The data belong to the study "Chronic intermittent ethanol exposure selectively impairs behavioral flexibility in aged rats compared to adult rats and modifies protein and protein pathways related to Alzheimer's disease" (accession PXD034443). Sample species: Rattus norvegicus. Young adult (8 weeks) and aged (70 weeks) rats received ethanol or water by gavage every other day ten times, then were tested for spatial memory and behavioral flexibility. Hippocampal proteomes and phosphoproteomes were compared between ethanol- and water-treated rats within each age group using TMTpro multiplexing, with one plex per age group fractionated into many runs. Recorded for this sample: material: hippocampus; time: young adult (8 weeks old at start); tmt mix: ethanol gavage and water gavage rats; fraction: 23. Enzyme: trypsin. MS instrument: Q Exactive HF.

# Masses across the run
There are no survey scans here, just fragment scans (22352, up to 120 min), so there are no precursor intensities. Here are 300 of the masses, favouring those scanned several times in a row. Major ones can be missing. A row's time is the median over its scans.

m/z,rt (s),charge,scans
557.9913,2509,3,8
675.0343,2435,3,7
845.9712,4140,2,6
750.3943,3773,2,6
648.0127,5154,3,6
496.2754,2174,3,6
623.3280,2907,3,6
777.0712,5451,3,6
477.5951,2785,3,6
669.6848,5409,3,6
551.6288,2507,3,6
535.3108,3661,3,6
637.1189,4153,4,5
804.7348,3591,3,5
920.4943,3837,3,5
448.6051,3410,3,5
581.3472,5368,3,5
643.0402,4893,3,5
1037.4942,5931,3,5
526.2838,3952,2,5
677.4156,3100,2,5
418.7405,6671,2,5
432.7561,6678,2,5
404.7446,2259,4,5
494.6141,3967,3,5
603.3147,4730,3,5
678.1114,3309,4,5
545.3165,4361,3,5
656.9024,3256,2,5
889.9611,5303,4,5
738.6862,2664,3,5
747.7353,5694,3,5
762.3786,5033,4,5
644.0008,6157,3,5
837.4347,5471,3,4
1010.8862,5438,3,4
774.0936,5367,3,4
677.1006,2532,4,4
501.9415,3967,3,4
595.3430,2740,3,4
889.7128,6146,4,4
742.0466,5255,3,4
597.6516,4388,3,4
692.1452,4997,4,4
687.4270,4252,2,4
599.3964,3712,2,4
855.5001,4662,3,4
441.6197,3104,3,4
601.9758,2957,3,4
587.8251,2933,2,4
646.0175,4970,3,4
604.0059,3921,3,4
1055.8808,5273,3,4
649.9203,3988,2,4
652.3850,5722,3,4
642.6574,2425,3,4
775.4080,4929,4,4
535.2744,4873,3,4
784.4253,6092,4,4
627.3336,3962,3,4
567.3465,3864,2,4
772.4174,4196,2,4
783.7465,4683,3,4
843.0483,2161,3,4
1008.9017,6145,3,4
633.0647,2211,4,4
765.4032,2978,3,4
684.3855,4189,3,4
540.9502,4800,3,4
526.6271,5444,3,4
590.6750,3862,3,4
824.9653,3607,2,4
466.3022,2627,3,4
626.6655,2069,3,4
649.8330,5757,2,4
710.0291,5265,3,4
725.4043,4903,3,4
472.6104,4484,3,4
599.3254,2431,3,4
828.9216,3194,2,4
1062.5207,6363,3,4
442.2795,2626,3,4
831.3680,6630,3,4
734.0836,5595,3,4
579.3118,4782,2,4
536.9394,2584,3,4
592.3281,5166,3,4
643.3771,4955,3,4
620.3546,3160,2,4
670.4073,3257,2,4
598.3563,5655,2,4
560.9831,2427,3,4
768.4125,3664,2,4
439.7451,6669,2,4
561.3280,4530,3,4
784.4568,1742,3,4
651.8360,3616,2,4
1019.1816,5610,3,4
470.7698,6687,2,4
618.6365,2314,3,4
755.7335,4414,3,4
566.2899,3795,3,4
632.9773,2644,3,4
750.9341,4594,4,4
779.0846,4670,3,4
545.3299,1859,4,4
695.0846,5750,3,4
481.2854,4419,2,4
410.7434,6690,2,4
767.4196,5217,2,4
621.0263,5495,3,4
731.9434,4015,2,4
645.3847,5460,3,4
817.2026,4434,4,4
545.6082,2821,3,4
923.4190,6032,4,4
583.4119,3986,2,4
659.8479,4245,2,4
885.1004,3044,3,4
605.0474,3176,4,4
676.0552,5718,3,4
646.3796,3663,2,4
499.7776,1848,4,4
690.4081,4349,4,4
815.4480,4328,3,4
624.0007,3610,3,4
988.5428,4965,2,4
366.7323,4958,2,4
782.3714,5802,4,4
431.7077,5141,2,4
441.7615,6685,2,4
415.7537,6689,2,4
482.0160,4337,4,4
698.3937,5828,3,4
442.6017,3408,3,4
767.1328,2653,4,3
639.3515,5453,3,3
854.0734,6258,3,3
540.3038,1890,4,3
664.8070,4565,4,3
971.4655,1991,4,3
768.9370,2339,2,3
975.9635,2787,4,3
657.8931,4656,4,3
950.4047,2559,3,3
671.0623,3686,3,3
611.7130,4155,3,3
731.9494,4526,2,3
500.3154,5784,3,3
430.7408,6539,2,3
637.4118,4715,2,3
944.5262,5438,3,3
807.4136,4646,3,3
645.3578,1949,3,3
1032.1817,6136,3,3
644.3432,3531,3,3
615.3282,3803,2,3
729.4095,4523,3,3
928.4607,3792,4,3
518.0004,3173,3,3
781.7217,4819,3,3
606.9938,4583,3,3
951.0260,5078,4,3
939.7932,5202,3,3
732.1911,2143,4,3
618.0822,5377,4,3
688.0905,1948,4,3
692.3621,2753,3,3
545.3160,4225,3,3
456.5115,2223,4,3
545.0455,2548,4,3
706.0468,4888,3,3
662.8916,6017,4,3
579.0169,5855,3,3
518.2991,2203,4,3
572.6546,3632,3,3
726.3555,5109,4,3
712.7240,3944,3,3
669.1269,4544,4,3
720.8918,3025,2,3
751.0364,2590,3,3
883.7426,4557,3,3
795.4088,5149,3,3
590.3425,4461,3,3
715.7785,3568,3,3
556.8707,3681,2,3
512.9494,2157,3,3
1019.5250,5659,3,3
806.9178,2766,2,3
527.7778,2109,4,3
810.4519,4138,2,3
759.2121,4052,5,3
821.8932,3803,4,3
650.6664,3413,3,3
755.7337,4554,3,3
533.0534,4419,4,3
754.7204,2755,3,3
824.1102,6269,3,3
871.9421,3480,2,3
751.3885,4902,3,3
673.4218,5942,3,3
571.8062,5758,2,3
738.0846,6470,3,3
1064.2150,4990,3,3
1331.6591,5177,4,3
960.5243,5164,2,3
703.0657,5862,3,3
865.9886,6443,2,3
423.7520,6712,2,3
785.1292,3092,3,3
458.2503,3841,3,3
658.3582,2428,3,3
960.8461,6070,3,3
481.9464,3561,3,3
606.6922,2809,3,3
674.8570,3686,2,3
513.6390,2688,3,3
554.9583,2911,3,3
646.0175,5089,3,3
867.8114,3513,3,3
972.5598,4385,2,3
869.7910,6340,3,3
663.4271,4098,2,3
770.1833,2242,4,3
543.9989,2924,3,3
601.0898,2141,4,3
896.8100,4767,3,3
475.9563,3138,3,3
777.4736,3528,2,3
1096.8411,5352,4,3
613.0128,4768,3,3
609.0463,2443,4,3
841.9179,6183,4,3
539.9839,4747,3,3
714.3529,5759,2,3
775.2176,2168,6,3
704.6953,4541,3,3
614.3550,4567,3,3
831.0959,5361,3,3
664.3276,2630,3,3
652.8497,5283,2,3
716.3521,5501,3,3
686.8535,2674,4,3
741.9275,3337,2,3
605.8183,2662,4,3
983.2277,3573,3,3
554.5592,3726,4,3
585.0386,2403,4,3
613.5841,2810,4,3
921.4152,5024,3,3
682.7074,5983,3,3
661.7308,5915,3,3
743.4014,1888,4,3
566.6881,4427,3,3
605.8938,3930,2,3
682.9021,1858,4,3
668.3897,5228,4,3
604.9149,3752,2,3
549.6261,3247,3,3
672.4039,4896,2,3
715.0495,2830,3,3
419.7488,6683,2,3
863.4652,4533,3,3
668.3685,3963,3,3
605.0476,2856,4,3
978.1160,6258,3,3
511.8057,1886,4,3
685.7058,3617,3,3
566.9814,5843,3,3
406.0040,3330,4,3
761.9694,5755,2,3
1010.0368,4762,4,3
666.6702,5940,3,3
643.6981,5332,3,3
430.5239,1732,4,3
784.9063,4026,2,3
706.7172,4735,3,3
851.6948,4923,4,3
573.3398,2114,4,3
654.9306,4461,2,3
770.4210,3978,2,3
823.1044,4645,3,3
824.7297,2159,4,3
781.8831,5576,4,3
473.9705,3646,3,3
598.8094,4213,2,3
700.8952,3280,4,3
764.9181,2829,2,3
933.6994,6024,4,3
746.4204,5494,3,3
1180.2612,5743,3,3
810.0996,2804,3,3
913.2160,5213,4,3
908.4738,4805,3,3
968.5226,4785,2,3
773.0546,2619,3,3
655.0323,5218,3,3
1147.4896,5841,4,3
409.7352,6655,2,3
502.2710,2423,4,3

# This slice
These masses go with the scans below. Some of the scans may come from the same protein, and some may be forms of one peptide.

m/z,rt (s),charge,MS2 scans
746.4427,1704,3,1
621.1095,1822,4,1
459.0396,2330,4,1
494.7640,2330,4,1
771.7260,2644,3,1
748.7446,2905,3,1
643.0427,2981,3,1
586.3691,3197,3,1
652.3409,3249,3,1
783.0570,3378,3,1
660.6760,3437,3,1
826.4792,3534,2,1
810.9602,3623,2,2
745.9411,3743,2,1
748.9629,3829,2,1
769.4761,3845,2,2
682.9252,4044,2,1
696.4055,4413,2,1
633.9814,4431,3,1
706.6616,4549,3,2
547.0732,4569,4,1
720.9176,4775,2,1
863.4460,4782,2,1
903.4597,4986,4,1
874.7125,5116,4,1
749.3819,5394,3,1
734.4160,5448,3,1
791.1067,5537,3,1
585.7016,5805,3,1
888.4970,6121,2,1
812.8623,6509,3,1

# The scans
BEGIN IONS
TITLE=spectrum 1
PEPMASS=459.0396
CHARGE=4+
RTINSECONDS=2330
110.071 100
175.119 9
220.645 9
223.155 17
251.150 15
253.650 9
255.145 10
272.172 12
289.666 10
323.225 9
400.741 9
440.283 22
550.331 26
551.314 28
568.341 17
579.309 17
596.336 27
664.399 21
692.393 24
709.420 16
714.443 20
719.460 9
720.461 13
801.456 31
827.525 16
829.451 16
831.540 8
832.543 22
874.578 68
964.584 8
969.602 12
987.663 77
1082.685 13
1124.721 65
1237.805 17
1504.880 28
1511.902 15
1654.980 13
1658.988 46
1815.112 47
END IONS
Fragment matches:
175.12 → y(1)
272.17 → y(2)
874.58 → y(5)
987.66 → y(6)
1124.72 → y(7)
1237.81 → y(8)
596.34 → b(2)
709.42 → b(3)
255.15 → y(2)-17
579.31 → b(2)-17
692.39 → b(3)-17
829.45 → b(4)-17
568.34 → a(2)
223.16 → int. LH-28
251.15 → int. LH
110.07 → immonium H
Potential peptides: {"[TMTpro]-QYLHIGLK[TMTpro]PR": "firm, 99%"}
Source protein: Neuroligin-2 (Nlgn2, Q62888)

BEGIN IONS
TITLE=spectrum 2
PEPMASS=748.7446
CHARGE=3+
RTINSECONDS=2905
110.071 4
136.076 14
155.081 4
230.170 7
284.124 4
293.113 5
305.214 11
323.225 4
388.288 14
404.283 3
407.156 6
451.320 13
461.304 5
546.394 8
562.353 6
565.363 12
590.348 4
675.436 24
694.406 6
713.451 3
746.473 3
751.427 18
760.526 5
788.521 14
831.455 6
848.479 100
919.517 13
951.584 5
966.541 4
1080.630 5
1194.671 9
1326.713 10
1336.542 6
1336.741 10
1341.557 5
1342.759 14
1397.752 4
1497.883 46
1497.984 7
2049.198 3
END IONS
Fragment matches:
451.32 → y(1)
565.36 → y(2)
694.41 → y(3)
751.43 → y(4)
848.48 → y(5)
919.52 → y(6)
546.39 → b(2)
675.44 → b(3)
788.52 → b(4)
951.58 → b(5)
1080.63 → b(6)
1194.67 → b(7)
831.46 → y(5)-17
760.53 → a(4)
155.08 → int. PG
284.12 → int. PGE
293.11 → int. YE
407.16 → int. YEN
562.35 → int. K[TMTpro]E
136.08 → immonium Y
305.21 → tag ion
Potential peptides: {"LK[TMTpro]EIYENMAPGENK[TMTpro]": "firm, 99%"}
Source protein: 26S proteasome non-ATPase regulatory subunit 2 (Psmd2, Q4FZT9)

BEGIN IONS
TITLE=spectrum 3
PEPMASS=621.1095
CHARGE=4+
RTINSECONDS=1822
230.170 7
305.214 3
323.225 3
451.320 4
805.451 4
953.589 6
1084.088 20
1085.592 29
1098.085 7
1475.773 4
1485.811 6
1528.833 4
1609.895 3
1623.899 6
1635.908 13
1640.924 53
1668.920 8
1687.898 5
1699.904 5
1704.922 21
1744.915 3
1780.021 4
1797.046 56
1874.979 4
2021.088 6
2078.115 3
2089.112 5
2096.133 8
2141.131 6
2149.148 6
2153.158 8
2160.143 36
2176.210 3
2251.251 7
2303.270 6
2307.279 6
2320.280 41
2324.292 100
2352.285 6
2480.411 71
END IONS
Fragment matches:
451.32 → y(1)
1528.83 → y(7)
1744.92 → y(9)
953.59 → b(3)
305.21 → tag ion
Potential peptides: {"[TMTpro]-K[TMTpro]TDEEEEK[TMTpro]EK[TMTpro]": "good, 90%"}
Source protein: Inactive tyrosine-protein kinase PEAK1 (Peak1, D4A563)

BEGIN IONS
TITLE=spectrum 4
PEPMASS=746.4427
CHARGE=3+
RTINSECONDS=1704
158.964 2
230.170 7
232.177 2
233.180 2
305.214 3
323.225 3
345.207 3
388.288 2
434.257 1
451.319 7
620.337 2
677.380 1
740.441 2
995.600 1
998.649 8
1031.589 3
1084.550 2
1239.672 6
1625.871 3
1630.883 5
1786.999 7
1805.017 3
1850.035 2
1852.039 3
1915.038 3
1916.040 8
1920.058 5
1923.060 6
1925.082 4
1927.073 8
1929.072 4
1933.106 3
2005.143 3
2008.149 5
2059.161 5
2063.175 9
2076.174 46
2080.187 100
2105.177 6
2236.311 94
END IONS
Fragment matches:
451.32 → y(1)
998.65 → y(3)
434.26 → b(1)
995.60 → b(3)
1239.67 → b(5)
620.34 → b(5)^2
1787.00 → b(7)
677.38 → y(6)-18^2
740.44 → p-18^3
305.21 → tag ion
Potential peptides: {"[TMTpro]-EK[TMTpro]EEDK[TMTpro]DK[TMTpro]": "good, 85%"}
Source protein: 26S proteasome non-ATPase regulatory subunit 2 (Psmd2, Q4FZT9)

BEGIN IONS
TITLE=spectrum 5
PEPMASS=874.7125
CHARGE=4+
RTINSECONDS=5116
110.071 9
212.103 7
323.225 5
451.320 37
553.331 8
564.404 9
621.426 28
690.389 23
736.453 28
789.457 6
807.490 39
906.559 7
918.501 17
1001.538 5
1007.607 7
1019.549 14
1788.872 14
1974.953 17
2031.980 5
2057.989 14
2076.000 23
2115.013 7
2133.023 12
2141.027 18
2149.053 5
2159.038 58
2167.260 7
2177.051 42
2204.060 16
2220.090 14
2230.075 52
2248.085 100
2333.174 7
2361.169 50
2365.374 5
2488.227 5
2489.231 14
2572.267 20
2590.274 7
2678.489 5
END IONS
Fragment matches:
451.32 → y(1)
564.40 → y(2)
621.43 → y(3)
736.45 → y(4)
807.49 → y(5)
906.56 → y(6)
1007.61 → y(7)
553.33 → b(2)
690.39 → b(3)
789.46 → b(4)
918.50 → b(5)
1019.55 → b(6)
1788.87 → b(12)
1974.95 → b(13)
2076.00 → b(14)
2177.05 → b(15)
2248.09 → b(16)
2361.17 → b(17)
2489.23 → b(18)
2590.27 → b(19)
1001.54 → b(6)-18
2057.99 → b(14)-18
2159.04 → b(15)-18
2230.08 → b(16)-18
2572.27 → b(19)-18
2149.05 → a(15)
2220.09 → a(16)
2333.17 → a(17)
110.07 → immonium H
Potential peptides: {"[TMTpro]-TFHVETPEEREEWTTAIQTVADGLK[TMTpro]": "firm, 99%"}
Source protein: RAC-alpha serine/threonine-protein kinase (Akt1, P47196)

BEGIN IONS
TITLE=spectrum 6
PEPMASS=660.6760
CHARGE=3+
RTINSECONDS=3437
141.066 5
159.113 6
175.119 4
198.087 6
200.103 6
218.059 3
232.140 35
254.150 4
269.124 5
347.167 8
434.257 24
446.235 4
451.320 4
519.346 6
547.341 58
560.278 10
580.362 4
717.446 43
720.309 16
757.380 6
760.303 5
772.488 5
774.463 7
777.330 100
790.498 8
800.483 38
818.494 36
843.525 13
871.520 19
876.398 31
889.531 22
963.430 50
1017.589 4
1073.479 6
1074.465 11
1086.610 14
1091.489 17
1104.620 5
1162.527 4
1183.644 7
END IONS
Fragment matches:
175.12 → y(1)
232.14 → y(2)
347.17 → y(3)
446.24 → y(4)
560.28 → y(5)
720.31 → y(6)
777.33 → y(7)
876.40 → y(8)
963.43 → y(9)
1091.49 → y(10)
1162.53 → y(11)
434.26 → b(1)
547.34 → b(2)
717.45 → b(4)
818.49 → b(5)
889.53 → b(6)
1017.59 → b(7)
1104.62 → b(8)
760.30 → y(7)-17
1073.48 → y(10)-18
1074.47 → y(10)-17
800.48 → b(5)-18
871.52 → b(6)-18
1086.61 → b(8)-18
519.35 → a(2)
790.50 → a(5)
200.10 → int. AQ
218.06 → int. GC[Carbamidomethyl]
Potential peptides: {"[TMTpro]-EILGTAQSVGC[Carbamidomethyl]NVDGR": "firm, 99%"}
Source protein: Large ribosomal subunit protein uL11 (Rpl12, P23358)

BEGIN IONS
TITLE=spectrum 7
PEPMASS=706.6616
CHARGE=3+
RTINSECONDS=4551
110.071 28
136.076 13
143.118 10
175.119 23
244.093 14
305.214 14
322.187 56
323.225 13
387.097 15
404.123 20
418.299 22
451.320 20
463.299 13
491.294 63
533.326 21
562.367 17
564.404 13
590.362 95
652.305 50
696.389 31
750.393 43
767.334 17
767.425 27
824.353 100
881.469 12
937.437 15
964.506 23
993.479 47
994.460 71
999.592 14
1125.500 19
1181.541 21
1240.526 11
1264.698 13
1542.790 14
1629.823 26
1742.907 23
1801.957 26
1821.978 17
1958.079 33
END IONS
Fragment matches:
175.12 → y(1)
322.19 → y(2)
652.31 → y(5)
767.33 → y(6)
824.35 → y(7)
937.44 → y(8)
994.46 → y(9)
1125.50 → y(10)
1240.53 → y(11)
491.29 → b(1)
590.36 → b(2)
750.39 → b(3)
993.48 → b(5)
1181.54 → b(7)
463.30 → a(1)
562.37 → a(2)
244.09 → int. QD
404.12 → int. C[Carbamidomethyl]QD
305.21 → tag ion
Potential peptides: {"[TMTpro]-WVC[Carbamidomethyl]QDMGLGDSQDFR": "firm, 99%"}
Source protein: Transmembrane protein 132B (Tmem132b, A0A0G2K3D9)

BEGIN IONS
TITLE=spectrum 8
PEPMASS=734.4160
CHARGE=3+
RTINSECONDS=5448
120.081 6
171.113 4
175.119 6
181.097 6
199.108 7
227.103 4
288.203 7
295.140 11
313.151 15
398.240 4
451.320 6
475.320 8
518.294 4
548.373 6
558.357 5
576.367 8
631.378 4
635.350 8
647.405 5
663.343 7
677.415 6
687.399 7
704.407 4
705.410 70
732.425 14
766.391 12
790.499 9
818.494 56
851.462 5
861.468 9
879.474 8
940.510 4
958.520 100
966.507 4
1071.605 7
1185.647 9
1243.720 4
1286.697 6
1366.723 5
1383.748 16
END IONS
Fragment matches:
175.12 → y(1)
288.20 → y(2)
518.29 → y(4)
631.38 → y(5)
732.43 → y(6)
861.47 → y(7)
958.52 → y(8)
1071.61 → y(9)
1185.65 → y(10)
1286.70 → y(11)
1383.75 → y(12)
475.32 → b(2)
576.37 → b(3)
705.41 → b(4)
818.49 → b(5)
1243.72 → b(9)
940.51 → y(8)-18
1366.72 → y(12)-17
558.36 → b(3)-18
687.40 → b(4)-18
548.37 → a(3)
677.42 → a(4)
790.50 → a(5)
171.11 → int. PT-28
181.10 → int. PT-18
199.11 → int. PT
227.10 → int. PE
295.14 → int. PTN-18
313.15 → int. PTN
Potential peptides: {"[TMTpro]-GLTEIPTNLPETITEIR": "firm, 99%"}
Source protein: Slit homolog 2 protein (Slit2, Q9WVC1)

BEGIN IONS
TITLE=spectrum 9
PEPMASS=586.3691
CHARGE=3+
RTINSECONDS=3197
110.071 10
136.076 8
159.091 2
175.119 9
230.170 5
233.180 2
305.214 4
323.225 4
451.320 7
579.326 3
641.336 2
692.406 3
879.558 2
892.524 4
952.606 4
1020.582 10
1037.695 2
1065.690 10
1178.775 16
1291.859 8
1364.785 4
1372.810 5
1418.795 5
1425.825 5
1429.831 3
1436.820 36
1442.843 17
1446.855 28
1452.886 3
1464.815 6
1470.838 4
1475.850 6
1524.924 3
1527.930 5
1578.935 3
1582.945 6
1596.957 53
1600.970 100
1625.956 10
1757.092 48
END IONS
Fragment matches:
175.12 → y(1)
579.33 → y(4)
692.41 → y(5)
892.52 → y(7)
1020.58 → y(9)
952.61 → b(4)
1065.69 → b(5)
1178.78 → b(6)
1291.86 → b(7)
1037.70 → a(5)
1757.09 → p
136.08 → immonium Y
305.21 → tag ion
Potential peptides: {"[TMTpro]-K[TMTpro]GASLLLYQR": "firm, 99%"}
Source protein: SLIT-ROBO Rho GTPase-activating protein 2 (Srgap2, D4A208)

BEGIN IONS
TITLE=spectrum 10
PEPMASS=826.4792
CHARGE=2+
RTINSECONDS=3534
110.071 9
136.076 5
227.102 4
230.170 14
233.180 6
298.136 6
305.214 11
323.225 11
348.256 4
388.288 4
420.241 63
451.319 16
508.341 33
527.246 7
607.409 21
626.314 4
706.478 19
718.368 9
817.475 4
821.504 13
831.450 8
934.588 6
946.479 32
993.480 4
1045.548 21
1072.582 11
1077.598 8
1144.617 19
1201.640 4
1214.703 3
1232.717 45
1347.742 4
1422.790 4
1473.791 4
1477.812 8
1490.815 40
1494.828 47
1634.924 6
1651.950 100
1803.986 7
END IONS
Fragment matches:
451.32 → y(1)
508.34 → y(2)
607.41 → y(3)
706.48 → y(4)
821.50 → y(5)
934.59 → y(6)
1232.72 → y(9)
420.24 → b(1)
718.37 → b(4)
831.45 → b(5)
946.48 → b(6)
1045.55 → b(7)
1144.62 → b(8)
1201.64 → b(9)
1214.70 → y(9)-18
817.48 → p-18^2
1651.95 → p
527.25 → int. PSNLD
626.31 → int. PSNLDV
305.21 → tag ion
Potential peptides: {"[TMTpro]-DPSNLDVVGK[TMTpro]": "firm, 99%"}
Source protein: Family with sequence similarity 120 member C (Fam120c, A0A8I6A052)

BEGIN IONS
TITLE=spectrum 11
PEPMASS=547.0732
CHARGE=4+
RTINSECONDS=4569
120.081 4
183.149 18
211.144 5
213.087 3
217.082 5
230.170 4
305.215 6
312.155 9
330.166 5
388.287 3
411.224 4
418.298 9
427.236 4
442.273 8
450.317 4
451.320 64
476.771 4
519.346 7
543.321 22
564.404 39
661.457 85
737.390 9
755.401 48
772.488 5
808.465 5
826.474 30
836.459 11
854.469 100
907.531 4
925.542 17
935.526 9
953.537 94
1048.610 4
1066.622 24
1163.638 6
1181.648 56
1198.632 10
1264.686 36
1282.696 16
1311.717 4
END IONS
Fragment matches:
451.32 → y(1)
564.40 → y(2)
661.46 → y(3)
442.27 → b(1)
543.32 → b(2)
755.40 → b(4)
854.47 → b(5)
953.54 → b(6)
1066.62 → b(7)
1181.65 → b(8)
1282.70 → b(9)
772.49 → y(4)-18
737.39 → b(4)-18
836.46 → b(5)-18
935.53 → b(6)-18
1048.61 → b(7)-18
1163.64 → b(8)-18
1264.69 → b(9)-18
826.47 → a(5)
925.54 → a(6)
183.15 → int. PL-28
211.14 → int. PL
213.09 → int. PD
217.08 → int. DT
312.16 → int. PDV
330.17 → int. LDT
411.22 → int. PDVV
305.22 → tag ion
Potential peptides: {"[TMTpro]-HTPDVVLDTLEPLK[TMTpro]": "firm, 99%"}
Source protein: SLIT-ROBO Rho GTPase-activating protein 2 (Srgap2, D4A208)

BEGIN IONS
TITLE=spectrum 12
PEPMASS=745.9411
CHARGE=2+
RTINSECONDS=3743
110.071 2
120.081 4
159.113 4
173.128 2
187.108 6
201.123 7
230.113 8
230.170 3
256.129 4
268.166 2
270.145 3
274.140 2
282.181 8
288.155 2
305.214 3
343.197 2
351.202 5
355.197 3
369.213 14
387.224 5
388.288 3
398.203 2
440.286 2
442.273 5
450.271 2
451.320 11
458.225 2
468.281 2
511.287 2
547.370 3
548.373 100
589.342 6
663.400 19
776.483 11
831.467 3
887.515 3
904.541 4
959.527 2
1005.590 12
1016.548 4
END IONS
Fragment matches:
451.32 → y(1)
548.37 → y(2)
663.40 → y(3)
776.48 → y(4)
904.54 → y(5)
1005.59 → y(6)
201.12 → b(2)
387.22 → b(4)
887.52 → y(5)-17
282.18 → b(3)-18
369.21 → b(4)-18
468.28 → b(5)-18
173.13 → a(2)
159.11 → int. SV-28
187.11 → int. SV
230.11 → int. TQ
256.13 → int. SVS-18
270.15 → int. SVT-18
274.14 → int. SVS
288.16 → int. SVT
343.20 → int. TQL
458.23 → int. TQLD
305.21 → tag ion
Potential peptides: {"LSVSVTQLDPK[TMTpro]": "firm, 99%"}
Source protein: Actin-binding protein WASF1 (Wasf1, Q5BJU7)

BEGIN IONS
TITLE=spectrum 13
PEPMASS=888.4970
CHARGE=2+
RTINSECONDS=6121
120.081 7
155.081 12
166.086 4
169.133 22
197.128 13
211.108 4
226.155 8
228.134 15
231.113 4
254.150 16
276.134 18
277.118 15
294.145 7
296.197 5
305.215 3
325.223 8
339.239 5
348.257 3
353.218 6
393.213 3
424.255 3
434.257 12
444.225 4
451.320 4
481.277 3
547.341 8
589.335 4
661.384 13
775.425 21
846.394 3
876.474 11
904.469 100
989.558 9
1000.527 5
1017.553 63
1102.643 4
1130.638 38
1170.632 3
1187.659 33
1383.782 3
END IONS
Fragment matches:
166.09 → y(1)
294.15 → y(2)
393.21 → y(3)
589.34 → y(5)
434.26 → b(1)
547.34 → b(2)
661.38 → b(3)
775.43 → b(4)
904.47 → b(5)
1017.55 → b(6)
1130.64 → b(7)
1187.66 → b(8)
1383.78 → b(10)
276.13 → y(2)-18
277.12 → y(2)-17
1000.53 → b(6)-17
1170.63 → b(8)-17
876.47 → a(5)
989.56 → a(6)
1102.64 → a(7)
155.08 → int. GP
169.13 → int. PV-28
197.13 → int. PV
228.13 → int. LN
254.15 → int. GPV
296.20 → int. PVV
353.22 → int. GPVV
424.26 → int. PVVQ
120.08 → immonium F
305.22 → tag ion
Potential peptides: {"[TMTpro]-ELNNEILGPVVQF": "firm, 99%"}
Source protein: Neuroligin-2 (Nlgn2, Q62888)

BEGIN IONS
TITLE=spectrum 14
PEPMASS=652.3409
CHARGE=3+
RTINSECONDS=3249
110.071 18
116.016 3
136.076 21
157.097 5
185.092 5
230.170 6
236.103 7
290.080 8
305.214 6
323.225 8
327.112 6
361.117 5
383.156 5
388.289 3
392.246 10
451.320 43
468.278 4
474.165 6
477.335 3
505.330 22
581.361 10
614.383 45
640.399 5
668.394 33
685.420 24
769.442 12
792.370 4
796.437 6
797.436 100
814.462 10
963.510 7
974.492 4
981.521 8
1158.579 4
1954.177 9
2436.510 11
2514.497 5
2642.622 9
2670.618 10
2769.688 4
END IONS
Fragment matches:
451.32 → y(1)
614.38 → y(2)
685.42 → y(3)
814.46 → y(4)
974.49 → y(5)
1158.58 → y(7)
392.25 → b(1)
505.33 → b(2)
668.39 → b(3)
797.44 → b(4)
981.52 → b(6)
963.51 → b(6)-18
477.34 → a(2)
640.40 → a(3)
769.44 → a(4)
157.10 → int. PS-28
185.09 → int. PS
290.08 → int. C[Carbamidomethyl]E
361.12 → int. C[Carbamidomethyl]EA
474.17 → int. EPSC[Carbamidomethyl]
136.08 → immonium Y
305.21 → tag ion
Potential peptides: {"[TMTpro]-SIYEPSC[Carbamidomethyl]EAYK[TMTpro]": "firm, 99%"}
Source protein: Contactin associated protein 2 (Cntnap2, A0A8I6GH02)

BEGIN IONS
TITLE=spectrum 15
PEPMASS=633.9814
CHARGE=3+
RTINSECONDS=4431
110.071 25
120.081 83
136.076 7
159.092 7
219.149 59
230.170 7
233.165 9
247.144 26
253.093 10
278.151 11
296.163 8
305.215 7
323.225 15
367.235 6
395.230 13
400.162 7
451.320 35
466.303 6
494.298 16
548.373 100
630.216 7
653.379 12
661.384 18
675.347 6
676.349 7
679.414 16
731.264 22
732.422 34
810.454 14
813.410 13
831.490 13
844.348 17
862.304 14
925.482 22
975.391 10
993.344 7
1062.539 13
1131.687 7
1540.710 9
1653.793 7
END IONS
Fragment matches:
451.32 → y(1)
548.37 → y(2)
679.41 → y(3)
810.45 → y(4)
925.48 → y(5)
1062.54 → y(6)
1540.71 → y(10)
1653.79 → y(11)
247.14 → b(2)
219.15 → a(2)
253.09 → int. HD
400.16 → int. DFH
110.07 → immonium H
120.08 → immonium F
305.22 → tag ion
Potential peptides: {"VFITDDFHDMMPK[TMTpro]": "firm, 99%"}
Source protein: Endoplasmin (Hsp90b1, Q66HD0)

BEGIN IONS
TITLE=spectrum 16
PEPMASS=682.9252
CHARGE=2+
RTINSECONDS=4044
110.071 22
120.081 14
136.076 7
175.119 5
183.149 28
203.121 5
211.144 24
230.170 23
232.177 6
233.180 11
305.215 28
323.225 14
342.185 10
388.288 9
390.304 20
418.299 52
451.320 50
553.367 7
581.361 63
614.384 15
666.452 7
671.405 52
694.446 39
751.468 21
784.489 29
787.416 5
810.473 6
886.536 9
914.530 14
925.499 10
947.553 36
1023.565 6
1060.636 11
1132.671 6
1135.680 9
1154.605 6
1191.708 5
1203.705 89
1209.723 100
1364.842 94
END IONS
Fragment matches: no ion series assigned
Potential peptides: no peptide assigned

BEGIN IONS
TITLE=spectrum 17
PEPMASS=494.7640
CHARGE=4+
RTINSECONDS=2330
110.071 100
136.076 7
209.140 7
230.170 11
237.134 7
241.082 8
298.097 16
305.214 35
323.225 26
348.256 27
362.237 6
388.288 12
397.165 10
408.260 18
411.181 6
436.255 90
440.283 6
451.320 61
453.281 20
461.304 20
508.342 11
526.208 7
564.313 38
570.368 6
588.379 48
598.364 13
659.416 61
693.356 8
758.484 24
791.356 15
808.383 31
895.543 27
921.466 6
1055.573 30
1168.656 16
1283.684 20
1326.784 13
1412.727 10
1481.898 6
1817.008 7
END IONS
Fragment matches:
451.32 → y(1)
588.38 → y(2)
659.42 → y(3)
758.48 → y(4)
895.54 → y(5)
1055.57 → y(6)
1168.66 → y(7)
1283.68 → y(8)
1412.73 → y(9)
436.26 → b(1)
564.31 → b(2)
693.36 → b(3)
808.38 → b(4)
921.47 → b(5)
570.37 → y(2)-18
791.36 → b(4)-17
408.26 → a(1)
209.14 → int. HV-28
237.13 → int. HV
298.10 → int. C[Carbamidomethyl]H
397.17 → int. C[Carbamidomethyl]HV
411.18 → int. LC[Carbamidomethyl]H
526.21 → int. DLC[Carbamidomethyl]H
110.07 → immonium H
305.21 → tag ion
Potential peptides: {"[TMTpro]-MQEDLC[Carbamidomethyl]HVAHK[TMTpro]": "firm, 99%"}
Source protein: Oxysterol-binding protein (Osbpl3, D3ZHZ3)

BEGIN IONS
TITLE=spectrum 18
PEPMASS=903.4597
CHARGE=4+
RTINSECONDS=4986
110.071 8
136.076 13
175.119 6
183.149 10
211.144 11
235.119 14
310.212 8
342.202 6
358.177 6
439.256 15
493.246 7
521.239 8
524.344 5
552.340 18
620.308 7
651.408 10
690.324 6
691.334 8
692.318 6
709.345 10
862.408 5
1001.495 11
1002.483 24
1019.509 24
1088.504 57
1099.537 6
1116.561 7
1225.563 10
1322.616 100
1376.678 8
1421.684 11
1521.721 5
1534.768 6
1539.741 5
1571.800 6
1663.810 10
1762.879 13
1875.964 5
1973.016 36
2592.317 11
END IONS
Fragment matches:
175.12 → y(1)
690.32 → y(6)
862.41 → y(8)
1088.50 → y(10)
1225.56 → y(11)
1322.62 → y(12)
1421.68 → y(13)
1534.77 → y(14)
1663.81 → y(15)
1762.88 → y(16)
1875.96 → y(17)
1973.02 → y(18)
2592.32 → y(23)
709.35 → b(6)
1019.51 → b(9)
1116.56 → b(10)
1376.68 → b(12)
1539.74 → b(13)
691.33 → b(6)-18
692.32 → b(6)-17
1001.50 → b(9)-18
1002.48 → b(9)-17
1099.54 → b(10)-17
1521.72 → b(13)-18
183.15 → int. PL-28
211.14 → int. PL
235.12 → int. HP
310.21 → int. VPL
342.20 → int. LVE
358.18 → int. PPY
439.26 → int. PLVE
521.24 → int. PPYY
552.34 → int. PLVEL
620.31 → int. PPYYV
651.41 → int. PLVELV
110.07 → immonium H
136.08 → immonium Y
Potential peptides: {"QC[Carbamidomethyl]IVAHPVNPPYYVPLVELVPHPETAPATMDR": "firm, 99%"}
Source protein: Lambda-crystallin homolog (Cryl1, Q811X6)

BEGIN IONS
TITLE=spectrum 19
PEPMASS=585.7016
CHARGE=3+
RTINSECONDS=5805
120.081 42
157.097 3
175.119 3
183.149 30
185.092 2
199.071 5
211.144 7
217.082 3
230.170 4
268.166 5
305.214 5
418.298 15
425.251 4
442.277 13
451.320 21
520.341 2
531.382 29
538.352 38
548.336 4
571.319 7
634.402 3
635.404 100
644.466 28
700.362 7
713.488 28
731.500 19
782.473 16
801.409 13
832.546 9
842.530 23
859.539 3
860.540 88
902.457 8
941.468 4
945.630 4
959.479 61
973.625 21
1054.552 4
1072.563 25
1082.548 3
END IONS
Fragment matches:
451.32 → y(1)
538.35 → y(2)
635.40 → y(3)
782.47 → y(4)
418.30 → b(1)
531.38 → b(2)
644.47 → b(3)
731.50 → b(4)
860.54 → b(5)
973.63 → b(6)
520.34 → y(2)-18
713.49 → b(4)-18
842.53 → b(5)-18
832.55 → a(5)
945.63 → a(6)
157.10 → int. PS-28
185.09 → int. PS
199.07 → int. SE-18
217.08 → int. SE
120.08 → immonium F
305.21 → tag ion
Potential peptides: {"[TMTpro]-LLLSEIFPSK[TMTpro]": "firm, 99%"}
Source protein: 2-(3-amino-3-carboxypropyl)histidine synthase subunit 1 (Dph1, A0A0G2K269)

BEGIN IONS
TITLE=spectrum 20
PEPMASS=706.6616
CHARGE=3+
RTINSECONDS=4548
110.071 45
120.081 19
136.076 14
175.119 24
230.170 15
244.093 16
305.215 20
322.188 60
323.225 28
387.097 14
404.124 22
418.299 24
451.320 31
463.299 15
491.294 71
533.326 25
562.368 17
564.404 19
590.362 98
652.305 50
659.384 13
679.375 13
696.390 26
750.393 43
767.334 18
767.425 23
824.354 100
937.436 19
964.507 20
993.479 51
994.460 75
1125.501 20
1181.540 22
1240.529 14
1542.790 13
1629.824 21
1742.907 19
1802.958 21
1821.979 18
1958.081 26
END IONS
The same precursor as scan 7 and at about the same time. Shared peaks include scan 7's y(2), y(5), y(6), y(7), y(8), y(9), y(10) and y(11).
Fragment matches:
175.12 → y(1)
322.19 → y(2)
652.31 → y(5)
767.33 → y(6)
824.35 → y(7)
937.44 → y(8)
994.46 → y(9)
1125.50 → y(10)
1240.53 → y(11)
491.29 → b(1)
590.36 → b(2)
750.39 → b(3)
993.48 → b(5)
1181.54 → b(7)
463.30 → a(1)
562.37 → a(2)
244.09 → int. QD
404.12 → int. C[Carbamidomethyl]QD
120.08 → immonium F
305.22 → tag ion
Potential peptides: {"[TMTpro]-WVC[Carbamidomethyl]QDMGLGDSQDFR": "firm, 99%"}
Source protein: Transmembrane protein 132B (Tmem132b, A0A0G2K3D9)

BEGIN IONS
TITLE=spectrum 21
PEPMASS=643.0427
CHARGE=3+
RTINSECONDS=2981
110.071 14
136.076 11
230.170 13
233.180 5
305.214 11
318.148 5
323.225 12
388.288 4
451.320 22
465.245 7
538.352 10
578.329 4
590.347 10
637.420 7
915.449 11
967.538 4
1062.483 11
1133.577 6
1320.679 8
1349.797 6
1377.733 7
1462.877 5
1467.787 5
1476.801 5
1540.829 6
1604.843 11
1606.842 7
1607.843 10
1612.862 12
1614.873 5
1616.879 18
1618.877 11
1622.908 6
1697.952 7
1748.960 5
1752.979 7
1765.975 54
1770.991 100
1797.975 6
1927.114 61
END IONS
Fragment matches:
451.32 → y(1)
1377.73 → b(10)
1476.80 → b(11)
1927.11 → p
110.07 → immonium H
305.21 → tag ion
Potential peptides: {"[TMTpro]-HIFTASSDLTVK[TMTpro]": "speculative, 30%"}
Source protein: Kinesin family member 21B (Kif21b, A0A0G2K7Q9), if the peptide is right

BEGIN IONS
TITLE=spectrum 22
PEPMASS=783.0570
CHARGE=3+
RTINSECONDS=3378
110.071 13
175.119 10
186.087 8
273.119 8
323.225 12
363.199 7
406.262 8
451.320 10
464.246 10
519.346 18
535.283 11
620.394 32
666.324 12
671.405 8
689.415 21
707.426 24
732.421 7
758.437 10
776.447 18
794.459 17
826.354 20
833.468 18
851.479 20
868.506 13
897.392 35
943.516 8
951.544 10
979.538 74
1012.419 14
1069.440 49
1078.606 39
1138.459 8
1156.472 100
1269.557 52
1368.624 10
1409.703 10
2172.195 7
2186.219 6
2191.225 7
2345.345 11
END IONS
Fragment matches:
175.12 → y(1)
363.20 → y(3)
464.25 → y(4)
535.28 → y(5)
666.32 → y(6)
826.35 → y(7)
897.39 → y(8)
1012.42 → y(9)
1069.44 → y(10)
1156.47 → y(11)
1269.56 → y(12)
1368.62 → y(13)
406.26 → b(1)
519.35 → b(2)
620.39 → b(3)
707.43 → b(4)
794.46 → b(5)
851.48 → b(6)
979.54 → b(7)
1078.61 → b(8)
1138.46 → y(11)-18
689.42 → b(4)-18
776.45 → b(5)-18
833.47 → b(6)-18
951.54 → a(7)
186.09 → int. GQ
273.12 → int. SGQ
Potential peptides: {"[TMTpro]-TLTSSGQVISGDAC[Carbamidomethyl]MATSTR": "firm, 99%"}
Source protein: Kinesin family member 21B (Kif21b, A0A0G2K7Q9)

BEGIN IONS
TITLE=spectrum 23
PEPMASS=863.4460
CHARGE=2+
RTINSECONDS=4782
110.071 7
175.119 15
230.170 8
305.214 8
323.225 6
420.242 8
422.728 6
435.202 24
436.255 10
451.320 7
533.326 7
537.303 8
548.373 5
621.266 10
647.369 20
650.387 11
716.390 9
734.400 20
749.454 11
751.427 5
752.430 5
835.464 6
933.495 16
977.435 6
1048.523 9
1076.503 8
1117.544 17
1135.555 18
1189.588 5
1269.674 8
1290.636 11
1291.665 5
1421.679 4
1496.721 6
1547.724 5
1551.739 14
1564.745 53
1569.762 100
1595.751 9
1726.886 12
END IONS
Fragment matches:
175.12 → y(1)
435.20 → y(3)
621.27 → y(5)
977.44 → y(8)
1076.50 → y(9)
1189.59 → y(10)
1290.64 → y(11)
436.26 → b(1)
537.30 → b(2)
650.39 → b(3)
749.45 → b(4)
305.21 → tag ion
Potential peptides: {"[TMTpro]-MTIVNLEADMER": "firm, 99%"}
Source protein: Kinesin family member 21B (Kif21b, A0A0G2K7Q9)

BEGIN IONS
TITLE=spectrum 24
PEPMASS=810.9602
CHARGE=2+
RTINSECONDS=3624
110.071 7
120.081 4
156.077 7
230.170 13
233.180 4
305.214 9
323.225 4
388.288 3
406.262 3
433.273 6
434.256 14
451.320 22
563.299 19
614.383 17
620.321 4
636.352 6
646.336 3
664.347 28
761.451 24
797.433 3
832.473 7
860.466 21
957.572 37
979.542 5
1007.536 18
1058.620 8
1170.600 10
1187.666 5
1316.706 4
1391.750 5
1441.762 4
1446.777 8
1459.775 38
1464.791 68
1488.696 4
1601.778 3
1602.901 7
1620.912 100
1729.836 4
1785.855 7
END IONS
Fragment matches:
451.32 → y(1)
614.38 → y(2)
761.45 → y(3)
957.57 → y(5)
1058.62 → y(6)
1187.67 → y(7)
434.26 → b(1)
563.30 → b(2)
664.35 → b(3)
860.47 → b(5)
1007.54 → b(6)
1170.60 → b(7)
646.34 → b(3)-18
406.26 → a(1)
636.35 → a(3)
832.47 → a(5)
979.54 → a(6)
1620.91 → p
120.08 → immonium F
305.21 → tag ion
Potential peptides: {"[TMTpro]-EETPVFYK[TMTpro]": "firm, 99%"}
Source protein: Plexin C1 (Plxnc1, A0A8I5ZKT8)

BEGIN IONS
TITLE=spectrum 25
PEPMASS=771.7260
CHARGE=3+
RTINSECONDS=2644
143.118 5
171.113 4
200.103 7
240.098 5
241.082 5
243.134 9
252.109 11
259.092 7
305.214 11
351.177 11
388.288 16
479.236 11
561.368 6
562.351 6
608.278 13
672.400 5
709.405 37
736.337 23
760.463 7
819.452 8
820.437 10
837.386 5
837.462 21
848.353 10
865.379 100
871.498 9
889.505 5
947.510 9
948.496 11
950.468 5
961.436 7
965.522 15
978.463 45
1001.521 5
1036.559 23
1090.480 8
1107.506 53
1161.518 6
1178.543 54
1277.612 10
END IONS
Fragment matches:
709.41 → y(3)
837.46 → y(4)
965.52 → y(5)
1036.56 → y(6)
252.11 → b(2)
351.18 → b(3)
479.24 → b(4)
608.28 → b(5)
736.34 → b(6)
865.38 → b(7)
978.46 → b(8)
1107.51 → b(9)
1178.54 → b(10)
1277.61 → b(11)
259.09 → y(2)-18
819.45 → y(4)-18
820.44 → y(4)-17
947.51 → y(5)-18
948.50 → y(5)-17
848.35 → b(7)-17
961.44 → b(8)-17
1090.48 → b(9)-17
1161.52 → b(10)-17
837.39 → a(7)
950.47 → a(8)
143.12 → int. AV-28
171.11 → int. AV
200.10 → int. AQ
243.13 → int. EL
561.37 → int. QK[TMTpro]
562.35 → int. K[TMTpro]E
760.46 → int. AQQK[TMTpro]
305.21 → tag ion
Potential peptides: {"NHVQEQELEAVAQQK[TMTpro]EE": "firm, 99%"}
Source protein: Family with sequence similarity 120 member C (Fam120c, A0A8I6A052)

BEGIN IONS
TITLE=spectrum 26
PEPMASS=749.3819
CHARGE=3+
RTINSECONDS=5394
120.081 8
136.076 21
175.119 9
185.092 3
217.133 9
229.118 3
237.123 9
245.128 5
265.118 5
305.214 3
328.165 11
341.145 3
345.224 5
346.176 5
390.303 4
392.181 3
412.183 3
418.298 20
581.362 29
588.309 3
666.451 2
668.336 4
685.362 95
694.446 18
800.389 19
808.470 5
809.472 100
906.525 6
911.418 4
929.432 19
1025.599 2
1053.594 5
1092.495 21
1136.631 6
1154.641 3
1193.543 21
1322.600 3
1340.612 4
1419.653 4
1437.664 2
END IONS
Fragment matches:
175.12 → y(1)
345.22 → y(3)
588.31 → y(5)
685.36 → y(6)
800.39 → y(7)
929.43 → y(8)
1092.50 → y(9)
1193.54 → y(10)
1340.61 → y(11)
1437.66 → y(12)
418.30 → b(1)
581.36 → b(2)
694.45 → b(3)
809.47 → b(4)
906.53 → b(5)
1053.59 → b(6)
1154.64 → b(7)
668.34 → y(6)-17
392.18 → y(7)-17^2
911.42 → y(8)-18
1322.60 → y(11)-18
1419.65 → y(12)-18
1136.63 → b(7)-18
390.30 → a(1)
666.45 → a(3)
1025.60 → a(6)
217.13 → int. PF-28
229.12 → int. ID
237.12 → int. TY-28
245.13 → int. PF
265.12 → int. TY
328.17 → int. PFT-18
341.15 → int. PNE
346.18 → int. PFT
412.18 → int. FTY
120.08 → immonium F
136.08 → immonium Y
305.21 → tag ion
Potential peptides: {"[TMTpro]-IYIDPFTYEDPNEAVR": "firm, 99%"}
Source protein: receptor protein-tyrosine kinase (Ephb2, F1MAJ0)

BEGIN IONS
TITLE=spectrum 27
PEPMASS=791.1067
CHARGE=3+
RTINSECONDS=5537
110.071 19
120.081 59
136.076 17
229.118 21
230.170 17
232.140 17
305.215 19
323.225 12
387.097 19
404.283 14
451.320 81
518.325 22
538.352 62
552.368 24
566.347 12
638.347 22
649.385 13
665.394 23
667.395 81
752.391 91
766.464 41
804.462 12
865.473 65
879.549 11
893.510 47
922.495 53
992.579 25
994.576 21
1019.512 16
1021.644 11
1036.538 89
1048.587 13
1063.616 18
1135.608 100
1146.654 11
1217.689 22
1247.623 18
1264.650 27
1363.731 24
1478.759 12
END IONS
Fragment matches:
451.32 → y(1)
538.35 → y(2)
667.40 → y(3)
766.46 → y(4)
879.55 → y(5)
994.58 → y(6)
638.35 → b(3)
752.39 → b(4)
865.47 → b(5)
922.50 → b(6)
1036.54 → b(7)
1135.61 → b(8)
1264.65 → b(9)
649.39 → y(3)-18
1019.51 → b(7)-17
1247.62 → b(9)-17
229.12 → int. VE
120.08 → immonium F
305.22 → tag ion
Potential peptides: {"[TMTpro]-FADNLGNVEIDLVESK[TMTpro]": "firm, 99%"}
Source protein: Contactin associated protein 2 (Cntnap2, A0A8I6GH02)

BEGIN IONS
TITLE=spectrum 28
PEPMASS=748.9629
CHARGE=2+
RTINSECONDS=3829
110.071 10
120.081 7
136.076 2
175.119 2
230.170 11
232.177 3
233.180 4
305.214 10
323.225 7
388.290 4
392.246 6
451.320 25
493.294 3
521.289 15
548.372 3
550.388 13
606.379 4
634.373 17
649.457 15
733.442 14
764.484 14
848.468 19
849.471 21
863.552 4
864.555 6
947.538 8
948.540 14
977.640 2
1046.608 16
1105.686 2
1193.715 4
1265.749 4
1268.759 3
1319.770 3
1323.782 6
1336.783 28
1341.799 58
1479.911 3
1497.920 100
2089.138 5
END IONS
Fragment matches:
451.32 → y(1)
550.39 → y(2)
649.46 → y(3)
764.48 → y(4)
863.55 → y(5)
1105.69 → y(7)
392.25 → b(1)
521.29 → b(2)
634.37 → b(3)
733.44 → b(4)
848.47 → b(5)
947.54 → b(6)
1046.61 → b(7)
493.29 → a(2)
606.38 → a(3)
305.21 → tag ion
Potential peptides: {"[TMTpro]-SEIVDVVK[TMTpro]": "firm, 99%"}
Source protein: Phospholipid-transporting ATPase (Atp8a2, A0A8I5ZQP3)

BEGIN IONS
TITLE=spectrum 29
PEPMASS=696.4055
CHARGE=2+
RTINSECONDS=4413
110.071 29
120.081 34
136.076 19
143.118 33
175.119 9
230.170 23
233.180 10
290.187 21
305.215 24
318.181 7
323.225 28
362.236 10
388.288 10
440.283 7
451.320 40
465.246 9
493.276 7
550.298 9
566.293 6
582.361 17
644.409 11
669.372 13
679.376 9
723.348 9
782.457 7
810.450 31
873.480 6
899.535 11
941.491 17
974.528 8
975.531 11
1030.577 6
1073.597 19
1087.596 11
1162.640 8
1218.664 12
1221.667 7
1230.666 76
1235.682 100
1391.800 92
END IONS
Fragment matches:
451.32 → y(1)
582.36 → y(2)
899.54 → y(5)
1030.58 → y(6)
362.24 → b(1)
493.28 → b(2)
550.30 → b(3)
810.45 → b(5)
941.49 → b(6)
782.46 → a(5)
1391.80 → p
318.18 → int. GFL
120.08 → immonium F
305.22 → tag ion
Potential peptides: {"[TMTpro]-GMGFLMK[TMTpro]": "firm, 98%"}
Source protein: Stalled ribosome sensor GCN1 (Gcn1, F1LRI5)

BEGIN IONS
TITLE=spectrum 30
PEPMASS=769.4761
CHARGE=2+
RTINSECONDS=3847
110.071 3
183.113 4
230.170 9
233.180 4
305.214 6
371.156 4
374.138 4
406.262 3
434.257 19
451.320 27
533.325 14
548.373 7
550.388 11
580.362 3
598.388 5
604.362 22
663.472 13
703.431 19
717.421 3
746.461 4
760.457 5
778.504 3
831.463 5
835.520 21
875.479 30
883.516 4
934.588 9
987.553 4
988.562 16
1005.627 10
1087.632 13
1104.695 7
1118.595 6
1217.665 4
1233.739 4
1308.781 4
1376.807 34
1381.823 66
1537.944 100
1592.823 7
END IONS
Fragment matches:
451.32 → y(1)
550.39 → y(2)
663.47 → y(3)
778.50 → y(4)
835.52 → y(5)
934.59 → y(6)
1005.63 → y(7)
1104.70 → y(8)
434.26 → b(1)
533.33 → b(2)
604.36 → b(3)
703.43 → b(4)
760.46 → b(5)
875.48 → b(6)
988.56 → b(7)
1087.63 → b(8)
406.26 → a(1)
1537.94 → p
305.21 → tag ion
Potential peptides: {"[TMTpro]-EVAVGDIVK[TMTpro]": "firm, 99%"}
Source protein: Phospholipid-transporting ATPase (Atp8a2, A0A8I5ZQP3)

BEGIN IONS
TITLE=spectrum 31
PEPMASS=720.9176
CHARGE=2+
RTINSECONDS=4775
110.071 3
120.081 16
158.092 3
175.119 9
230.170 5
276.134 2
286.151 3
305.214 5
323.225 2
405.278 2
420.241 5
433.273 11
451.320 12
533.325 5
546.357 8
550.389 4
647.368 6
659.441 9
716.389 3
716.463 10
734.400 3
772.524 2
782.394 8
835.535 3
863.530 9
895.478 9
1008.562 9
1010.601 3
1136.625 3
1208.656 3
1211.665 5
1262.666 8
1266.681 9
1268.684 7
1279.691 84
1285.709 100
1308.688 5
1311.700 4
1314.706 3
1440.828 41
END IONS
Fragment matches:
175.12 → y(1)
782.39 → y(6)
895.48 → y(7)
1008.56 → y(8)
433.27 → b(1)
546.36 → b(2)
659.44 → b(3)
716.46 → b(4)
863.53 → b(5)
1010.60 → b(6)
158.09 → y(1)-17
286.15 → y(2)-17
405.28 → a(1)
835.54 → a(5)
1440.83 → p
120.08 → immonium F
305.21 → tag ion
Potential peptides: {"[TMTpro]-QILGFFQQR": "firm, 99%"}
Source protein: RAB7A interacting MON1-CCZ1 complex subunit 1 (Rimoc1, A0A0G2JVL5)

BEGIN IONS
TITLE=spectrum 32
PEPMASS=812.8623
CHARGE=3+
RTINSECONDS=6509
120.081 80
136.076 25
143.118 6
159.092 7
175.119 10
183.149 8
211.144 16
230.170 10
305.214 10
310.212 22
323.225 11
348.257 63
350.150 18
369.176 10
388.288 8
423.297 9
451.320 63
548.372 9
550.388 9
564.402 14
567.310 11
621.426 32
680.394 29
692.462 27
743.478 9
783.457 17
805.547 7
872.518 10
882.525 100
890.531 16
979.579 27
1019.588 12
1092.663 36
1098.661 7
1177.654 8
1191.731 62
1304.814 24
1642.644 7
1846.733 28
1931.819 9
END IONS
Fragment matches:
451.32 → y(1)
564.40 → y(2)
621.43 → y(3)
692.46 → y(4)
805.55 → y(5)
783.46 → b(4)
882.53 → b(5)
979.58 → b(6)
1092.66 → b(7)
1191.73 → b(8)
1304.81 → b(9)
183.15 → int. PL-28
211.14 → int. PL
310.21 → int. LVP
423.30 → int. LVPL
136.08 → immonium Y
305.21 → tag ion
Potential peptides: {"[TMTpro]-YTTLVPLVIILTIAGIK[TMTpro]": "firm, 99%"}
Source protein: Phospholipid-transporting ATPase (Atp8a2, A0A8I5ZQP3)

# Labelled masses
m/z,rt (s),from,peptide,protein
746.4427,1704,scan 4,[TMTpro]-EK[TMTpro]EEDK[TMTpro]DK[TMTpro],Psmd2
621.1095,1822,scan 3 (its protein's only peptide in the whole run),[TMTpro]-K[TMTpro]TDEEEEK[TMTpro]EK[TMTpro],Peak1 (rests on one peptide)
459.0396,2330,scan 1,[TMTpro]-QYLHIGLK[TMTpro]PR,Nlgn2
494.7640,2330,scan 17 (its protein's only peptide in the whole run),[TMTpro]-MQEDLC[Carbamidomethyl]HVAHK[TMTpro],Osbpl3 (rests on one peptide)
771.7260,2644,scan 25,NHVQEQELEAVAQQK[TMTpro]EE,Fam120c
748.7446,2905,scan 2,LK[TMTpro]EIYENMAPGENK[TMTpro],Psmd2
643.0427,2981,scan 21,[TMTpro]-HIFTASSDLTVK[TMTpro] (only a guess),"Kif21b, if the peptide is right"
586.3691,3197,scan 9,[TMTpro]-K[TMTpro]GASLLLYQR,Srgap2
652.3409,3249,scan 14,[TMTpro]-SIYEPSC[Carbamidomethyl]EAYK[TMTpro],Cntnap2
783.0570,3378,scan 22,[TMTpro]-TLTSSGQVISGDAC[Carbamidomethyl]MATSTR,Kif21b
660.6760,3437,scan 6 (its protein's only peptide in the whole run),[TMTpro]-EILGTAQSVGC[Carbamidomethyl]NVDGR,Rpl12 (rests on one peptide)
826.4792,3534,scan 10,[TMTpro]-DPSNLDVVGK[TMTpro],Fam120c
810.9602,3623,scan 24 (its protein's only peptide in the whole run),[TMTpro]-EETPVFYK[TMTpro],Plxnc1 (rests on one peptide)
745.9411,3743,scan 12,LSVSVTQLDPK[TMTpro],Wasf1
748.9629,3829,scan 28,[TMTpro]-SEIVDVVK[TMTpro],Atp8a2
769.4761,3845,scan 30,[TMTpro]-EVAVGDIVK[TMTpro],Atp8a2
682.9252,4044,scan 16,not assigned,-
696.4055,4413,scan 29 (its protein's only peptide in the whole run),[TMTpro]-GMGFLMK[TMTpro],Gcn1 (rests on one peptide)
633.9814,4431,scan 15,VFITDDFHDMMPK[TMTpro],Hsp90b1
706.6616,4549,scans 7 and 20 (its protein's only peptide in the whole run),[TMTpro]-WVC[Carbamidomethyl]QDMGLGDSQDFR,Tmem132b (rests on one peptide)
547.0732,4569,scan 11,[TMTpro]-HTPDVVLDTLEPLK[TMTpro],Srgap2
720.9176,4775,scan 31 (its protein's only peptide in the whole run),[TMTpro]-QILGFFQQR,Rimoc1 (rests on one peptide)
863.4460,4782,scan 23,[TMTpro]-MTIVNLEADMER,Kif21b
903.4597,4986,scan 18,QC[Carbamidomethyl]IVAHPVNPPYYVPLVELVPHPETAPATMDR,Cryl1
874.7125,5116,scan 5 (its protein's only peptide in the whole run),[TMTpro]-TFHVETPEEREEWTTAIQTVADGLK[TMTpro],Akt1 (rests on one peptide)
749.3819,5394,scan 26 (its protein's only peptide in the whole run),[TMTpro]-IYIDPFTYEDPNEAVR,Ephb2 (rests on one peptide)
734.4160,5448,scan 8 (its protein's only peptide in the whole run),[TMTpro]-GLTEIPTNLPETITEIR,Slit2 (rests on one peptide)
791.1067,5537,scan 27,[TMTpro]-FADNLGNVEIDLVESK[TMTpro],Cntnap2
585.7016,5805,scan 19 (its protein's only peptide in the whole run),[TMTpro]-LLLSEIFPSK[TMTpro],Dph1 (rests on one peptide)
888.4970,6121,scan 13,[TMTpro]-ELNNEILGPVVQF,Nlgn2
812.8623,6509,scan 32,[TMTpro]-YTTLVPLVIILTIAGIK[TMTpro],Atp8a2

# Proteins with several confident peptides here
- Scans 1 and 13: 2 peptides of Neuroligin-2 (Nlgn2, Q62888). These scans cover residues 57-69 and 579-588 of its 836 residues.
- Scans 2 and 4: 2 peptides of 26S proteasome non-ATPase regulatory subunit 2 (Psmd2, Q4FZT9). These scans cover residues 106-119 and 624-631 of its 908 residues.
- Scans 9 and 11: 2 peptides of SLIT-ROBO Rho GTPase-activating protein 2 (Srgap2, D4A208). These scans cover residues 751-760 and 968-981 of its 1071 residues.
- Scans 10 and 25: 2 peptides of Family with sequence similarity 120 member C (Fam120c, A0A8I6A052). These scans cover residues 504-513 and 1213-1229 of its 1229 residues.
- Scans 14 and 27: 2 peptides of Contactin associated protein 2 (Cntnap2, A0A8I6GH02). These scans cover residues 415-430 and 593-603 of its 1332 residues.
- Scans 22 and 23: 2 peptides of Kinesin family member 21B (Kif21b, A0A0G2K7Q9). These scans cover residues 928-939 and 1383-1402 of its 1620 residues. Scan 21 may belong here too.
- Scans 28, 30 and 32: 3 peptides of Phospholipid-transporting ATPase (Atp8a2, A0A8I5ZQP3). These scans cover residues 118-134, 169-177 and 802-809 of its 1188 residues.